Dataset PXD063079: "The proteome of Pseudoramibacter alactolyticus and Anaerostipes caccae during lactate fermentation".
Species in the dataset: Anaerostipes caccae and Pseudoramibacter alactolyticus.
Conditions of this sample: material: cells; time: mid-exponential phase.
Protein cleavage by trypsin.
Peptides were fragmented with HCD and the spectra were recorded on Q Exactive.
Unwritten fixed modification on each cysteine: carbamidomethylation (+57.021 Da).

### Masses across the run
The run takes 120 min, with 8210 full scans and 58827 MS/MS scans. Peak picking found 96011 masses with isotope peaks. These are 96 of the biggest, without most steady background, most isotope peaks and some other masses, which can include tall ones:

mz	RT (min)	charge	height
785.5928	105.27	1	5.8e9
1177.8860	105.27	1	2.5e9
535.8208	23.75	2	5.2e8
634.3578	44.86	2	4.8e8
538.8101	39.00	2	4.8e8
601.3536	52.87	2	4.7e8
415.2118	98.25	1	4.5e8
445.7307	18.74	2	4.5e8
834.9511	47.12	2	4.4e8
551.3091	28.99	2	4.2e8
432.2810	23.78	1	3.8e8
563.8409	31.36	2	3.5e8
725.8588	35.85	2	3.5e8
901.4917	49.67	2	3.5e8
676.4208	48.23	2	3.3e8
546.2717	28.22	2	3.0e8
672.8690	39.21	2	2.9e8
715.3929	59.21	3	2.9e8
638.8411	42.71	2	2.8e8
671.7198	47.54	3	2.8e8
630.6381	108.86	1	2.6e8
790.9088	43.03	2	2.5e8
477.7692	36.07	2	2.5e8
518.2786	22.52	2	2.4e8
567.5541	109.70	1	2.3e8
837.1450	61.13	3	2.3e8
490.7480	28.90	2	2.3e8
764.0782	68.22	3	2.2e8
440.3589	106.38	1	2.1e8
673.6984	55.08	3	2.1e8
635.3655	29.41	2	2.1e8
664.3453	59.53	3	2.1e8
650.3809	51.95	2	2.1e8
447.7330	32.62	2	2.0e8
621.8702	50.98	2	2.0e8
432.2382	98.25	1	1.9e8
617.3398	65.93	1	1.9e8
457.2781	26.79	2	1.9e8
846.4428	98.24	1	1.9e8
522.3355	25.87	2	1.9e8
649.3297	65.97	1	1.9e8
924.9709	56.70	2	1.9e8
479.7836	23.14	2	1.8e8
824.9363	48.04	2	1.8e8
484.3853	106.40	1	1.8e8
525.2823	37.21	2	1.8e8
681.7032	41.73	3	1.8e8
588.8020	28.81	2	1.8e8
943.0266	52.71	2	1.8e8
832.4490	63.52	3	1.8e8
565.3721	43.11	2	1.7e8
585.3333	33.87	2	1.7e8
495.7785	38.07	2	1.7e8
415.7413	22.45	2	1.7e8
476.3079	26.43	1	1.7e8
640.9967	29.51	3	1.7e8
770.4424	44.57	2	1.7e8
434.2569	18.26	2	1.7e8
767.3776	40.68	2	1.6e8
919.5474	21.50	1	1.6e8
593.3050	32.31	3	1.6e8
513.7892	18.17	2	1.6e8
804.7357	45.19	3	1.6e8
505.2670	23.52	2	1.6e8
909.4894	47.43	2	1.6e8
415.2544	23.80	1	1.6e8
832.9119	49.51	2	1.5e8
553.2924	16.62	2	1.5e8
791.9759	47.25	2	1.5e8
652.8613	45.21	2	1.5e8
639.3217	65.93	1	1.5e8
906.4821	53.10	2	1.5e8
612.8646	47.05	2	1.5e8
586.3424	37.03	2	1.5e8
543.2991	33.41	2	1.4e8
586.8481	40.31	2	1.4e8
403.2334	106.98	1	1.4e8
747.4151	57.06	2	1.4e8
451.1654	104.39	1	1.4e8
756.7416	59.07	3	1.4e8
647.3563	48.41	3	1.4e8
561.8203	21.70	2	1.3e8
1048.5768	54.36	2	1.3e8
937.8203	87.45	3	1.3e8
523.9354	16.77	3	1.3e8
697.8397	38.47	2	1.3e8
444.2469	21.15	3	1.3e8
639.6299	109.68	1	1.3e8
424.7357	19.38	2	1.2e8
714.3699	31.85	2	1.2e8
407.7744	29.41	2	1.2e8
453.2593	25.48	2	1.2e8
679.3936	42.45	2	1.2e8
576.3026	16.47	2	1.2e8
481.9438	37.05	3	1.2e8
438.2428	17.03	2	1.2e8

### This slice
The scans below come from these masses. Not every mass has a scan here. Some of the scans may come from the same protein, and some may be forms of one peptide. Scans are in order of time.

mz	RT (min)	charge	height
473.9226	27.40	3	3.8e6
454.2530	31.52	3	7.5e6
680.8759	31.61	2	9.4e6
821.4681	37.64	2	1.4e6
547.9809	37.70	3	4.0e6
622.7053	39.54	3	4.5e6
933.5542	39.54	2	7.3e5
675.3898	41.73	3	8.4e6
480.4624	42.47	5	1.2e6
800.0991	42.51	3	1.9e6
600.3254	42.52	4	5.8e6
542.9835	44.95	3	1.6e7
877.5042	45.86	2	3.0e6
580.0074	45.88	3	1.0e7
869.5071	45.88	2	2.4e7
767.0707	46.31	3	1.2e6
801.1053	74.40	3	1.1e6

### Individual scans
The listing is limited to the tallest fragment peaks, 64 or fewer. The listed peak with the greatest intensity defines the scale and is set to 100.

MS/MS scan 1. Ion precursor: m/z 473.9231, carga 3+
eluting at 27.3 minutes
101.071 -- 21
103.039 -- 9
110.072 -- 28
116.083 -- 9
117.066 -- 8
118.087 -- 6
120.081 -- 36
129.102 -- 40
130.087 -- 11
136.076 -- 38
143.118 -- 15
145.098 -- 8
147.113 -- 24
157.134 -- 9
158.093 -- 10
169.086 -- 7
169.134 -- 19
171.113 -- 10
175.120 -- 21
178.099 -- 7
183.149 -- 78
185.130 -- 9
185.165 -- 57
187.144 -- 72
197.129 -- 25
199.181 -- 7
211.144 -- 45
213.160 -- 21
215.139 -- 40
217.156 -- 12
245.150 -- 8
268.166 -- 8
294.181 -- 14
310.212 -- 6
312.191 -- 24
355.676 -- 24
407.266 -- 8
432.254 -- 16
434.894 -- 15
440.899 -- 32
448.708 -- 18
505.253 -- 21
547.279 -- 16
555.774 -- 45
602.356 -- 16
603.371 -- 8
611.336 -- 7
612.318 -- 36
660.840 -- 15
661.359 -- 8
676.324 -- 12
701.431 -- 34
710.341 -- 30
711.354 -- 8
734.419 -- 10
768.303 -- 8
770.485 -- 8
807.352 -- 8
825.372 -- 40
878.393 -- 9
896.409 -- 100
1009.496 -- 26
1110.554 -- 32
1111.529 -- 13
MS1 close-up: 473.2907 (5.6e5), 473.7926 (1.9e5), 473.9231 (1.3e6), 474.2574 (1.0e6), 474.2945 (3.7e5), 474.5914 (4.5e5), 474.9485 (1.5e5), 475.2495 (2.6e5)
Top hit: VPLTIADYDREK - 0.99
Explained peaks: 896.409 = y7, 183.149 = int(PL-CO), 187.144 = int(LT-CO), 211.144 = int(PL), 555.774 = y9++, 129.102 = y1-H2O, 825.372 = y6, 215.139 = int(LT), 136.076 = imm Y, 612.318 = y10++, 440.899 = y11+++, 1110.554 = y9, 710.341 = y5, 1009.496 = y8, 197.129 = b2, 147.113 = y1, 312.191 = int(PLT), 355.676 = y5++, 505.253 = y8++, 169.134 = a2, 448.708 = y7++, 432.254 = y3, 547.279 = y4, 660.840 = y11++, 294.181 = int(PLT-H2O), 130.087 = y1-NH3, 185.130 = int(IA), 157.134 = int(IA-CO), 878.393 = y7-H2O, 807.352 = y6-H2O, 611.336 = int(PLTIAD), 310.212 = b3

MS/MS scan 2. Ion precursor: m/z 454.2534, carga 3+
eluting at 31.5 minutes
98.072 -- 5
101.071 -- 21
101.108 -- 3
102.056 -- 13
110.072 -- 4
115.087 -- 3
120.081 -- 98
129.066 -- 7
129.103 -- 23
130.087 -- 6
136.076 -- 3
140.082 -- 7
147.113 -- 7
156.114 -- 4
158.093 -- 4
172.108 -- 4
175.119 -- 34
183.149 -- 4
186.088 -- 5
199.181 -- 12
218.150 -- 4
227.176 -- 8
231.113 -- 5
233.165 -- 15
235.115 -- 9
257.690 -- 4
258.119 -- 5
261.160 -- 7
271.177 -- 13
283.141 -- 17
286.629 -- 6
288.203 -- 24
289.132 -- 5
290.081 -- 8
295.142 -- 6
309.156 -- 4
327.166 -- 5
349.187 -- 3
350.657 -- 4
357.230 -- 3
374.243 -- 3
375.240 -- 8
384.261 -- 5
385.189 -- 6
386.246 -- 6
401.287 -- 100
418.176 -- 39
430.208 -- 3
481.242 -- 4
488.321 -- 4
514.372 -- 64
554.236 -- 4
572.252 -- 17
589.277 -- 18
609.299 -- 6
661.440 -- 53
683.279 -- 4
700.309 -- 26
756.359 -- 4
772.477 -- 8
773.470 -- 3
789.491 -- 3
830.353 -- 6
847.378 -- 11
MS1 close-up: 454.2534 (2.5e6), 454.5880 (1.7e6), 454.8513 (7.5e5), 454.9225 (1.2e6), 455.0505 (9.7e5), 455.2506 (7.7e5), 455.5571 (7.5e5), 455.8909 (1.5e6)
Top hit: KCEPGQFIIIR - 0.99
Explained peaks: 401.287 = y3, 120.081 = imm F, 514.372 = y4, 661.440 = y5, 418.176 = b3, 175.119 = y1, 700.309 = b6, 288.203 = y2, 101.071 = imm Q, 572.252 = b5, 283.141 = int(PGQ), 233.165 = int(FI-CO), 271.177 = y2-NH3, 102.056 = imm E, 199.181 = int(II-CO), 847.378 = b7, 227.176 = int(II), 290.081 = int(CE), 772.477 = y6-NH3, 261.160 = int(FI), 286.629 = b5++, 830.353 = b7-NH3, 289.132 = b2, 384.261 = y3-NH3, 186.088 = int(GQ), 258.119 = b4++, 683.279 = b6-NH3, 158.093 = y1-NH3, 554.236 = b5-H2O, 350.657 = b6++, 257.690 = y4++, 430.208 = int(PGQF), 101.108 = a1, 374.243 = int(FII)

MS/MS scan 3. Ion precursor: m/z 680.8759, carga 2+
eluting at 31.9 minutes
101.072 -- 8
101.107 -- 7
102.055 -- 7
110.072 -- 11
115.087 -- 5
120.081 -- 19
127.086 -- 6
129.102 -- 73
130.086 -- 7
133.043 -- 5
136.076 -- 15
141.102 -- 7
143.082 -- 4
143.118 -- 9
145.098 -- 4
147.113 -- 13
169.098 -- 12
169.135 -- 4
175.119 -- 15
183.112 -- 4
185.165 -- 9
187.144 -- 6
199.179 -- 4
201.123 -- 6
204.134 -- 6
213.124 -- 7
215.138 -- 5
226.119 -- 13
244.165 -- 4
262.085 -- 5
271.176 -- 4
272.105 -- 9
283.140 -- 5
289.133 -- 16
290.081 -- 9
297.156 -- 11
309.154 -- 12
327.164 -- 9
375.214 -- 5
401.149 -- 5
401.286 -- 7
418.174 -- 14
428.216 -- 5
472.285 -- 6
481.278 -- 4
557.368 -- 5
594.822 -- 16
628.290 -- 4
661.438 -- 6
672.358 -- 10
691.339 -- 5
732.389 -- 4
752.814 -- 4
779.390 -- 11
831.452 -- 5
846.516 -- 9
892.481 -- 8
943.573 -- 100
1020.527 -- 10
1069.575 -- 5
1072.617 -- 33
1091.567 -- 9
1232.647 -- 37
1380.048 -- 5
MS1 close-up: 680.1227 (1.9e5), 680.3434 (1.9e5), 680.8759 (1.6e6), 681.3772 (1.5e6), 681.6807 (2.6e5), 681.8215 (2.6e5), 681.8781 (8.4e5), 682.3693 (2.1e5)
The same neutral mass as scan 2, at another charge and at about the same time. Shared peaks include scan 2's b2, b3, y1, y3 and y5.
Top hit: KCEPGQFIIIR - 0.99
Explained peaks: 943.573 = y8, 1232.647 = y10, 1072.617 = y9, 120.081 = imm F, 289.133 = b2, 175.119 = y1, 418.174 = b3, 672.358 = p-NH3++, 272.105 = b2-NH3, 290.081 = int(CE), 846.516 = y7, 101.072 = imm Q, 102.055 = imm E, 101.107 = a1, 401.286 = y3, 661.438 = y5, 472.285 = y8++, 283.140 = int(PGQ), 401.149 = b3-NH3, 262.085 = int(CE-CO), 133.043 = imm C(cam), 271.176 = y2-NH3

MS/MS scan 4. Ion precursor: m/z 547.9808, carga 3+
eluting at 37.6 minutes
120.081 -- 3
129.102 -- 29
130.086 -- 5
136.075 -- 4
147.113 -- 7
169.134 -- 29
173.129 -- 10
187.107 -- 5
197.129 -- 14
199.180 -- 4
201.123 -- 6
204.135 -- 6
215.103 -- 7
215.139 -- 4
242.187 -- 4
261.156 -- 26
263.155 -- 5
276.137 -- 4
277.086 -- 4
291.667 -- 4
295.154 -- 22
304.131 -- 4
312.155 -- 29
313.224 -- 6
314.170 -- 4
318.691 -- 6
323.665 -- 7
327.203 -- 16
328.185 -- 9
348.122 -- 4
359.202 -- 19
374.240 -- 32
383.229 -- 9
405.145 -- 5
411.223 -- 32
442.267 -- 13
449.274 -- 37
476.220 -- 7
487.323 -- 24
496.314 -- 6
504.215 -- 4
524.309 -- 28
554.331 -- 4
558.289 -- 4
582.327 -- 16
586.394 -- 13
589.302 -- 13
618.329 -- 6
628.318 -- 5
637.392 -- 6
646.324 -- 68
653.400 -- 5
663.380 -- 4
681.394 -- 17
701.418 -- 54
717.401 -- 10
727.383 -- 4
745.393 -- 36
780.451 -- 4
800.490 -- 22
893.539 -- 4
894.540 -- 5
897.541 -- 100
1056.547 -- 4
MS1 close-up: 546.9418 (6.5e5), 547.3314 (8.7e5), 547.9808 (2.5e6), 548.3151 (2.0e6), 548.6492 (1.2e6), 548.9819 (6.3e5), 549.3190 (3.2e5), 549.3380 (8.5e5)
Top hit: KLAEM[Oxidation]GVPVDVIIGGK - 0.99
Explained peaks: 897.541 = y9, 646.324 = b6, 701.418 = y7, 449.274 = y9++, 745.393 = b7, 411.223 = int(VPVD), 374.240 = y4, 312.155 = int(PVD), 129.102 = y1-H2O, 169.134 = int(VP-CO), 524.309 = int(PVDVI), 261.156 = y3, 487.323 = y5, 295.154 = b5++, 800.490 = y8, 681.394 = b7-CH4SO, 582.327 = b6-CH4SO, 197.129 = int(VP), 589.302 = b5, 586.394 = y6, 442.267 = b4, 717.401 = a7, 328.185 = int(DVI), 147.113 = y1, 215.103 = int(VD), 323.665 = b6++, 313.224 = b3, 618.329 = a6, 637.392 = int(PVDVII), 204.135 = y2, 405.145 = int(AEM[Oxidation]G), 628.318 = b6-H2O, 130.086 = y1-NH3, 187.107 = y2-NH3, 1056.547 = b10, 348.122 = int(AEM[Oxidation]), 727.383 = b7-H2O, 314.170 = int(LAE), 304.131 = int(M[Oxidation]GV), 242.187 = b2, 277.086 = int(EM[Oxidation])

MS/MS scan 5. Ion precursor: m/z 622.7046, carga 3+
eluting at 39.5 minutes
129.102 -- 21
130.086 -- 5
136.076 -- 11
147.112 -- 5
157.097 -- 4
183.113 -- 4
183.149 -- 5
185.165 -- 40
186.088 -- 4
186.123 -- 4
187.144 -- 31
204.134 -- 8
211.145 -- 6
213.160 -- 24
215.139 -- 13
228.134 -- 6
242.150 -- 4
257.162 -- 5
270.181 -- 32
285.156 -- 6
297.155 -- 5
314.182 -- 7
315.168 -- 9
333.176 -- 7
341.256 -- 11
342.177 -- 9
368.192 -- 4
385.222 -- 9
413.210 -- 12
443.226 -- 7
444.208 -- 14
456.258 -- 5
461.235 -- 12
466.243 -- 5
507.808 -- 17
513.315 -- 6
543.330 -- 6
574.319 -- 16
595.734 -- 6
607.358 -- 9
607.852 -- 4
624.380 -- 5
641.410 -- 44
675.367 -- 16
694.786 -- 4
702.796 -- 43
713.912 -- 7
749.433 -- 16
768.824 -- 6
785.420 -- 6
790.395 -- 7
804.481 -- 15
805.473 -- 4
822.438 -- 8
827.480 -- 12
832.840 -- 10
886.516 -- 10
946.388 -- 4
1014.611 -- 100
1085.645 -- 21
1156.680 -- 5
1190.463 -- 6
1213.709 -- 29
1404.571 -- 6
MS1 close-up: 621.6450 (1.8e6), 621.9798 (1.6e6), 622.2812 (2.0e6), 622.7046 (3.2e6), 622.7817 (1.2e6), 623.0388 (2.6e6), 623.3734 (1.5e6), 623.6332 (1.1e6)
Top hit: VLGVAGGVGAAPLYPQLRK - 0.99
Explained peaks: 1014.611 = y8, 641.410 = y5, 185.165 = a2, 270.181 = b3, 1213.709 = y11, 213.160 = b2, 1085.645 = y9, 129.102 = y1-H2O, 507.808 = y8++, 749.433 = y15++, 804.481 = y6, 827.480 = y17++, 136.076 = imm Y, 607.358 = y11++, 713.912 = y14++, 211.145 = int(PL), 543.330 = y9++, 228.134 = int(GVA), 285.156 = int(GVAG), 183.149 = int(PL-CO), 1156.680 = y10, 297.155 = int(GAAP), 147.112 = y1, 130.086 = y1-NH3, 624.380 = y5-NH3, 157.097 = int(GV), 186.088 = int(AGG), 242.150 = int(QL)

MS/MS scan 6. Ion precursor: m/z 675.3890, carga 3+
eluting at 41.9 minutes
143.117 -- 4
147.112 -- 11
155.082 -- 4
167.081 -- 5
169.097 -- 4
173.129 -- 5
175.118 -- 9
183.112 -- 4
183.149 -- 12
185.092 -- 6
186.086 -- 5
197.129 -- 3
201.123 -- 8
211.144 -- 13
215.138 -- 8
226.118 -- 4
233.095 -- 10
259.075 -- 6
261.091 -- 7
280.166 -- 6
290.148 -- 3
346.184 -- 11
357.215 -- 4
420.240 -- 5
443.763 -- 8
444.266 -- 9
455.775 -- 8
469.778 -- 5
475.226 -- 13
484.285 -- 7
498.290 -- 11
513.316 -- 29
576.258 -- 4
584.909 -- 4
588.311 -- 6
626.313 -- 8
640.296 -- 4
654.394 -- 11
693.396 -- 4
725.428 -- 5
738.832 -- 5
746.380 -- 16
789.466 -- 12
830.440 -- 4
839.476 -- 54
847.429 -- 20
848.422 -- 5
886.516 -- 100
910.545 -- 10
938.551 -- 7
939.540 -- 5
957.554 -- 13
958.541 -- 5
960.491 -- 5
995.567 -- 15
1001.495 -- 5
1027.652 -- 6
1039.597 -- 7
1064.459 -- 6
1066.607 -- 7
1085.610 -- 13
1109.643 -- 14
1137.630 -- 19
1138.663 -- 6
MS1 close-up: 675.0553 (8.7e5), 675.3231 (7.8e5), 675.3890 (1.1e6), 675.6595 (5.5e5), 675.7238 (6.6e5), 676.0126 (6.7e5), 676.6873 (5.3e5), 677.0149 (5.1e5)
Top hit: ERVLGVAGGVGAAPLYPQLR via the M+1 peak - 0.99
Explained peaks: 886.516 = y7, 839.476 = b9, 513.316 = y4, 1137.630 = b13, 995.567 = b11, 1109.643 = a13, 1085.610 = y10, 211.144 = int(PL), 957.554 = y8, 789.466 = y6, 183.149 = int(PL-CO), 498.290 = b11++, 654.394 = b6, 910.545 = a10, 444.266 = y7++ iso1, 175.118 = y1, 443.763 = y7++, 1066.607 = b12, 938.551 = b10, 725.428 = b7, 186.086 = int(AGG), 469.778 = b10++, 420.240 = b9++, 226.118 = int(PQ), 169.097 = int(AP)

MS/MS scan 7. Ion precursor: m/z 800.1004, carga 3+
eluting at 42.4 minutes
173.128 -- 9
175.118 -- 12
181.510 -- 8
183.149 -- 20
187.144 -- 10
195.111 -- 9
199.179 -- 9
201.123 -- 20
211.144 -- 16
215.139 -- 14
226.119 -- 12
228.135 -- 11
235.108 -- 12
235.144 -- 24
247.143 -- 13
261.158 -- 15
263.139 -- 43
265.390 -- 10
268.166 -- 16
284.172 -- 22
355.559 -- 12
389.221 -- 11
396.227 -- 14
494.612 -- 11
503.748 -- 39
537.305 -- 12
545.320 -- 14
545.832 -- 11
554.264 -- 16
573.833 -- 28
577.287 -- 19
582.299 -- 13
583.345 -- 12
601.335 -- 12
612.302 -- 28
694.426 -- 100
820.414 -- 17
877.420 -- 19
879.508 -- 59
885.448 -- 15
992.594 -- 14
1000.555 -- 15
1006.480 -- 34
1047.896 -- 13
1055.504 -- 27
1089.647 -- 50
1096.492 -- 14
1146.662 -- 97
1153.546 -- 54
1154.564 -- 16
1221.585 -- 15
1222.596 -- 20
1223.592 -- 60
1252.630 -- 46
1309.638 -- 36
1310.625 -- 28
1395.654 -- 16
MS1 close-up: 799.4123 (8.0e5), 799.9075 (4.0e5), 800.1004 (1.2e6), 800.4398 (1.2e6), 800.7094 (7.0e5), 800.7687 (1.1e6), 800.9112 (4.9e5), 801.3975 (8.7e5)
Top hit: KKEGDYVADFVGPLGQPSILHK - 0.90
Explained peaks: 694.426 = y6, 1146.662 = y11, 879.508 = y8, 1153.546 = b10, 1089.647 = y10, 1252.630 = b11, 263.139 = int(YV), 503.748 = b9++, 1309.638 = b12, 1006.480 = b9, 573.833 = y11++, 235.144 = int(YV-CO), 284.172 = y2, 201.123 = int(SI), 183.149 = int(PL-CO), 577.287 = b10++, 820.414 = b7, 268.166 = int(GPL), 211.144 = int(PL), 992.594 = y9, 545.320 = y10++, 396.227 = int(PLGQ), 247.143 = int(FV), 226.119 = int(QP), 173.128 = int(SI-CO)

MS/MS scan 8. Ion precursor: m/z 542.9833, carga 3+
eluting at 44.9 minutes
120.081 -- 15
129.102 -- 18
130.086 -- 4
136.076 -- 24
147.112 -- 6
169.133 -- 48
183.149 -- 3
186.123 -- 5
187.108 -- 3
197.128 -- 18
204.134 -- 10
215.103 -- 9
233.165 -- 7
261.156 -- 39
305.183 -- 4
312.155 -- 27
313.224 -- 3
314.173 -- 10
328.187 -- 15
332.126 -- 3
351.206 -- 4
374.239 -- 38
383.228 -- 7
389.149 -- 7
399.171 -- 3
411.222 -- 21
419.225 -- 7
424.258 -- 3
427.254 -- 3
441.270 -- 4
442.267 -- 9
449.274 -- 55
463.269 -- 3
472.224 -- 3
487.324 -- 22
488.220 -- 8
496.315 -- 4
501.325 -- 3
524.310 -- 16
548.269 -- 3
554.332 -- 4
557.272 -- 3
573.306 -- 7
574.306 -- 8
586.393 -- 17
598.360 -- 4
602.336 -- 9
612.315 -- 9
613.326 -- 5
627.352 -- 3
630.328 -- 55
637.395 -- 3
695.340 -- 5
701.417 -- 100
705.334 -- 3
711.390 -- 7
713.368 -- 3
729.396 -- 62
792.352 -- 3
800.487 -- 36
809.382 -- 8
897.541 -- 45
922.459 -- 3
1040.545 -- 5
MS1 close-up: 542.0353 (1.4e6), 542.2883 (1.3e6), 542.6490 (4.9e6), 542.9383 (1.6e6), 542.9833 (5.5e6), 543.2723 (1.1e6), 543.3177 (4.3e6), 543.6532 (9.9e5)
Top hit: KLAEMGVPVDVIIGGK via the M+1 peak - 0.99
Explained peaks: 701.417 = y7, 729.396 = b7, 449.274 = y9++, 630.328 = b6, 169.133 = int(VP-CO), 897.541 = y9, 261.156 = y3, 374.239 = y4, 800.487 = y8, 312.155 = int(PVD), 487.324 = y5, 411.222 = int(VPVD), 197.128 = int(VP), 129.102 = y1-H2O, 586.393 = y6, 524.310 = int(PVDVI), 328.187 = int(DVI), 314.173 = int(LAE), 204.134 = y2, 612.315 = b6-H2O, 442.267 = b4, 215.103 = int(VD), 602.336 = a6, 574.306 = b5 iso1, 573.306 = b5, 711.390 = b7-H2O, 389.149 = int(AEMG), 147.112 = y1, 1040.545 = b10, 186.123 = y2-H2O, 130.086 = y1-NH3, 441.270 = int(DVII), 637.395 = int(PVDVII), 313.224 = b3, 427.254 = int(VDVI), 187.108 = y2-NH3, 424.258 = b4-H2O, 332.126 = int(AEM)

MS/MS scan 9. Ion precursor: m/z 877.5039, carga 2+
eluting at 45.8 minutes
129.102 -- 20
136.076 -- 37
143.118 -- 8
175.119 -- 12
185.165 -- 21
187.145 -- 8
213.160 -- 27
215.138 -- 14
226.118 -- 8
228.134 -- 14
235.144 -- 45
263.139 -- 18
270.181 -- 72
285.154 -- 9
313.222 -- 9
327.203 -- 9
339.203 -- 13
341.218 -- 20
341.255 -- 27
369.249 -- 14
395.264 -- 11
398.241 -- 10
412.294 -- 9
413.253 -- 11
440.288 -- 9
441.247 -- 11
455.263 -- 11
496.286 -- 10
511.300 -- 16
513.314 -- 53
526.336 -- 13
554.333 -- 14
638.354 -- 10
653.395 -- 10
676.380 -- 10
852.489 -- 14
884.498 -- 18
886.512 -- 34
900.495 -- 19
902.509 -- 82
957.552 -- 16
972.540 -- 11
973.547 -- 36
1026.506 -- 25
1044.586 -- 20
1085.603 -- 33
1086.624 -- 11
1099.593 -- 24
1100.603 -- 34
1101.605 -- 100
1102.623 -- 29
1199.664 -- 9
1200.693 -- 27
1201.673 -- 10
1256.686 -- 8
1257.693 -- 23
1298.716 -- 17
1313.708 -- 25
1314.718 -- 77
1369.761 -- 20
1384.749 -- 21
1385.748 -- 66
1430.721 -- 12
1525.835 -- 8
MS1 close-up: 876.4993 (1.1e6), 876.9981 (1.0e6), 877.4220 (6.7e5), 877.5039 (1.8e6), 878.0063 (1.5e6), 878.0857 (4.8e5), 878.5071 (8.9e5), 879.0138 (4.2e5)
Compared with scan 5, the neutral mass is about 112.10 Da lighter. Shared peaks include that scan's b2 and b3. Shifted by that mass: that scan's y8 to 902.509 (y7 here), y9 to 973.547 (y8 here), y10 to 1044.586 (y9 here), y11 to 1101.605 (y10 here).
Top hit: VLGVAGGVGAAP[Oxidation]LYPQLR - 0.75; or other - 0.25
Explained peaks: 1101.605 = y10, 902.509 = y7, 1314.718 = y13, 270.181 = b3, 1385.748 = y14, 513.314 = y4, 136.076 = imm Y, 973.547 = y8, 213.160 = b2, 341.255 = a4, 1257.693 = y12, 185.165 = a2, 1044.586 = y9, 341.218 = int(LGVA), 228.134 = int(GVA), 369.249 = b4, 852.489 = b11, 554.333 = b7, 339.203 = int(PQL), 526.336 = a7, 175.119 = y1, 676.380 = y5, 653.395 = b8, 496.286 = y4-NH3, 440.288 = b5, 285.154 = int(GVAG), 412.294 = a5, 226.118 = int(PQ)

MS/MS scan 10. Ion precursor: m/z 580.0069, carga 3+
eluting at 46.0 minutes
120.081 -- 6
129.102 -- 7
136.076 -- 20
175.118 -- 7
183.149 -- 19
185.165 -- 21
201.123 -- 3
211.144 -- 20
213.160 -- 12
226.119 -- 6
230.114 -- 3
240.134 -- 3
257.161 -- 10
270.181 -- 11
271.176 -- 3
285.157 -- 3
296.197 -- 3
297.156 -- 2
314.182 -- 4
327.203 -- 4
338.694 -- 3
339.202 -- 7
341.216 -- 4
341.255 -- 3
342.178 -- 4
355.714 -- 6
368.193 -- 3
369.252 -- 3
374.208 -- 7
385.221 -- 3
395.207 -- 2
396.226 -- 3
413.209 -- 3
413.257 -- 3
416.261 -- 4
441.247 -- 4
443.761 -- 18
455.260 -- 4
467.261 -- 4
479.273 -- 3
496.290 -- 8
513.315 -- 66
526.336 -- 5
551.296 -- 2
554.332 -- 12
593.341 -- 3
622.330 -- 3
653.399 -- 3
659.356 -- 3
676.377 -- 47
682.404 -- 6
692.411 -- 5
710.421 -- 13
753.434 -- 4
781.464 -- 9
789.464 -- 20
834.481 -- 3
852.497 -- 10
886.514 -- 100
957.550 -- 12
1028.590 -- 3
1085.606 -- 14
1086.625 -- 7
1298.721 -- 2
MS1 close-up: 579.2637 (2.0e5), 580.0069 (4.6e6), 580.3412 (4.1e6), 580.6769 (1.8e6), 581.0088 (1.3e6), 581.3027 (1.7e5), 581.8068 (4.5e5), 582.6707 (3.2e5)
Compared with scan 5, this peptide measures about 128.09 Da lighter. The peaks in common include scan 5's b2 and b3. Shifted by that mass, divided by the ion's charge: scan 5's y5 to 513.315 (y4 here), y6 to 676.377 (y5 here), y8 to 886.514 (y7 here), y8++ to 443.761 (y7++ here), y9 to 957.550 (y8 here).
Top hit: VLGVAGGVGAAPLYPQLR - 0.99
Explained peaks: 886.514 = y7, 513.315 = y4, 676.377 = y5, 185.165 = a2, 789.464 = y6, 136.076 = imm Y, 211.144 = int(PL), 183.149 = int(PL-CO), 443.761 = y7++, 1085.606 = y10, 710.421 = b9, 554.332 = b7, 213.160 = b2, 957.550 = y8, 270.181 = b3, 257.161 = y4++, 852.497 = b11, 781.464 = b10, 496.290 = y4-NH3, 374.208 = int(PLY), 175.118 = y1, 339.202 = int(PQL), 226.119 = int(PQ), 692.411 = b9-H2O, 526.336 = a7, 341.216 = int(LGVA), 416.261 = y3, 659.356 = y5-NH3, 285.157 = int(GVAG), 338.694 = y5++, 341.255 = a4, 834.481 = b11-H2O, 271.176 = y2-NH3, 653.399 = b8, 369.252 = b4, 240.134 = int(AAP), 1028.590 = y9, 1298.721 = y13, 297.156 = int(GAAP)

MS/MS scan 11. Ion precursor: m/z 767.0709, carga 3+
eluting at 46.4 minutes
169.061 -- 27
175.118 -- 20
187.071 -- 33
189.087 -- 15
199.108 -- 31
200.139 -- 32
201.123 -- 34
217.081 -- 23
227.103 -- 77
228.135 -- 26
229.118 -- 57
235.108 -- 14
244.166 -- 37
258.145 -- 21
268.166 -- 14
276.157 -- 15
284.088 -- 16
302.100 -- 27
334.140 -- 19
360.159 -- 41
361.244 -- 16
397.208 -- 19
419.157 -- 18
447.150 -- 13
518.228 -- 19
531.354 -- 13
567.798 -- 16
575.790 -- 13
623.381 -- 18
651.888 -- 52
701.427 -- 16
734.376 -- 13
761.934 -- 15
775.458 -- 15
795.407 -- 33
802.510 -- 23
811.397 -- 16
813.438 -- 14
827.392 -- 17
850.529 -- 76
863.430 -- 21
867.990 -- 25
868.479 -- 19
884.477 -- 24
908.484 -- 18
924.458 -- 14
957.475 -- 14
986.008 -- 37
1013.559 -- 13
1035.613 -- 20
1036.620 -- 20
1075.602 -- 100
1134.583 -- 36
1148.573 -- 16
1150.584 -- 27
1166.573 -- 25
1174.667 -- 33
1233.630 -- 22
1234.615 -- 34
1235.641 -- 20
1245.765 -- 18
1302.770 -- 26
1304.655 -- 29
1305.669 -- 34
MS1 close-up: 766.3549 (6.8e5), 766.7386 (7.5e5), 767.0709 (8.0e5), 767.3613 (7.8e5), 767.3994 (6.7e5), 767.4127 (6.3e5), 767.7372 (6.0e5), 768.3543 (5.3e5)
Top hit: EGDYVADFVGPLGQPSILHKR via the M+1 peak - 0.90
Explained peaks: 850.529 = y7, 651.888 = y12++, 187.071 = b2, 302.100 = b3, 169.061 = b2-H2O, 1302.770 = y12, 867.990 = y16++, 175.118 = y1, 1036.620 = y9 iso1, 1035.613 = y9, 334.140 = int(ADF), 1245.765 = y11, 623.381 = y11++, 701.427 = y13++, 284.088 = b3-H2O, 268.166 = int(GPL), 447.150 = b4-H2O

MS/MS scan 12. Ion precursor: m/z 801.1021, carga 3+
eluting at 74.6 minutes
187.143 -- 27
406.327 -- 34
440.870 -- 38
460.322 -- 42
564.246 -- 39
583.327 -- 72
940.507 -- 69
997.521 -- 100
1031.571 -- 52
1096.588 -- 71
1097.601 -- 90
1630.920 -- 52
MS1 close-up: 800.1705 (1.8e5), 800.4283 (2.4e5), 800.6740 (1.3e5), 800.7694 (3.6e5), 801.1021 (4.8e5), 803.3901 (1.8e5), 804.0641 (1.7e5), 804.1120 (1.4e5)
Top hit: EKETVTIIYQVVGYSTELLSK via the M+1 peak - 0.55; or other - 0.45
Explained peaks: 997.521 = y9, 1097.601 = y10 iso1, 1096.588 = y10, 940.507 = y8

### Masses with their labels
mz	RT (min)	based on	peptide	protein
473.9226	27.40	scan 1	VPLTIADYDREK	Oxidoreductase NAD-binding domain protein (B0MGB6)
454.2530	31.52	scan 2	KCEPGQFIIIR	Oxidoreductase NAD-binding domain protein (B0MGB6)
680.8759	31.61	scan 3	KCEPGQFIIIR	Oxidoreductase NAD-binding domain protein (B0MGB6)
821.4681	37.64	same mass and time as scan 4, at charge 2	KLAEM[Oxidation]GVPVDVIIGGK	Oxidoreductase NAD-binding domain protein (B0MGB6)
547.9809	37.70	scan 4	KLAEM[Oxidation]GVPVDVIIGGK	Oxidoreductase NAD-binding domain protein (B0MGB6)
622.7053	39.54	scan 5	VLGVAGGVGAAPLYPQLRK	Oxidoreductase NAD-binding domain protein (B0MGB6)
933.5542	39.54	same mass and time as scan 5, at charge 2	VLGVAGGVGAAPLYPQLRK	Oxidoreductase NAD-binding domain protein (B0MGB6)
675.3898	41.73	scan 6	ERVLGVAGGVGAAPLYPQLR via the M+1 peak	Oxidoreductase NAD-binding domain protein (B0MGB6)
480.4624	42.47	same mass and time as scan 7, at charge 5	KKEGDYVADFVGPLGQPSILHK	Oxidoreductase NAD-binding domain protein (B0MGB6)
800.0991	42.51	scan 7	KKEGDYVADFVGPLGQPSILHK	Oxidoreductase NAD-binding domain protein (B0MGB6)
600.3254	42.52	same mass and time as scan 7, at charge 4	KKEGDYVADFVGPLGQPSILHK	Oxidoreductase NAD-binding domain protein (B0MGB6)
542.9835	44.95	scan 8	KLAEMGVPVDVIIGGK via the M+1 peak	Oxidoreductase NAD-binding domain protein (B0MGB6)
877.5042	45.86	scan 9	VLGVAGGVGAAP[Oxidation]LYPQLR (uncertain)	Oxidoreductase NAD-binding domain protein (B0MGB6), if the peptide is right
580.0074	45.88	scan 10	VLGVAGGVGAAPLYPQLR	Oxidoreductase NAD-binding domain protein (B0MGB6)
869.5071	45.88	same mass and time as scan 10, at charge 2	VLGVAGGVGAAPLYPQLR	Oxidoreductase NAD-binding domain protein (B0MGB6)
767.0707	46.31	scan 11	EGDYVADFVGPLGQPSILHKR via the M+1 peak	Oxidoreductase NAD-binding domain protein (B0MGB6)
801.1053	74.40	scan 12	EKETVTIIYQVVGYSTELLSK via the M+1 peak (uncertain)	Oxidoreductase NAD-binding domain protein (B0MGB6), if the peptide is right

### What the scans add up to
- Scans 1, 2, 3, 4, 5, 6, 7, 8, 10 and 11: 8 peptides of Oxidoreductase NAD-binding domain protein (ANACAC_02626, B0MGB6, Anaerostipes caccae). These scans cover residues 11-21, 29-40 and 60-118 of its 257 residues. Scans 9 and 12 may belong here too.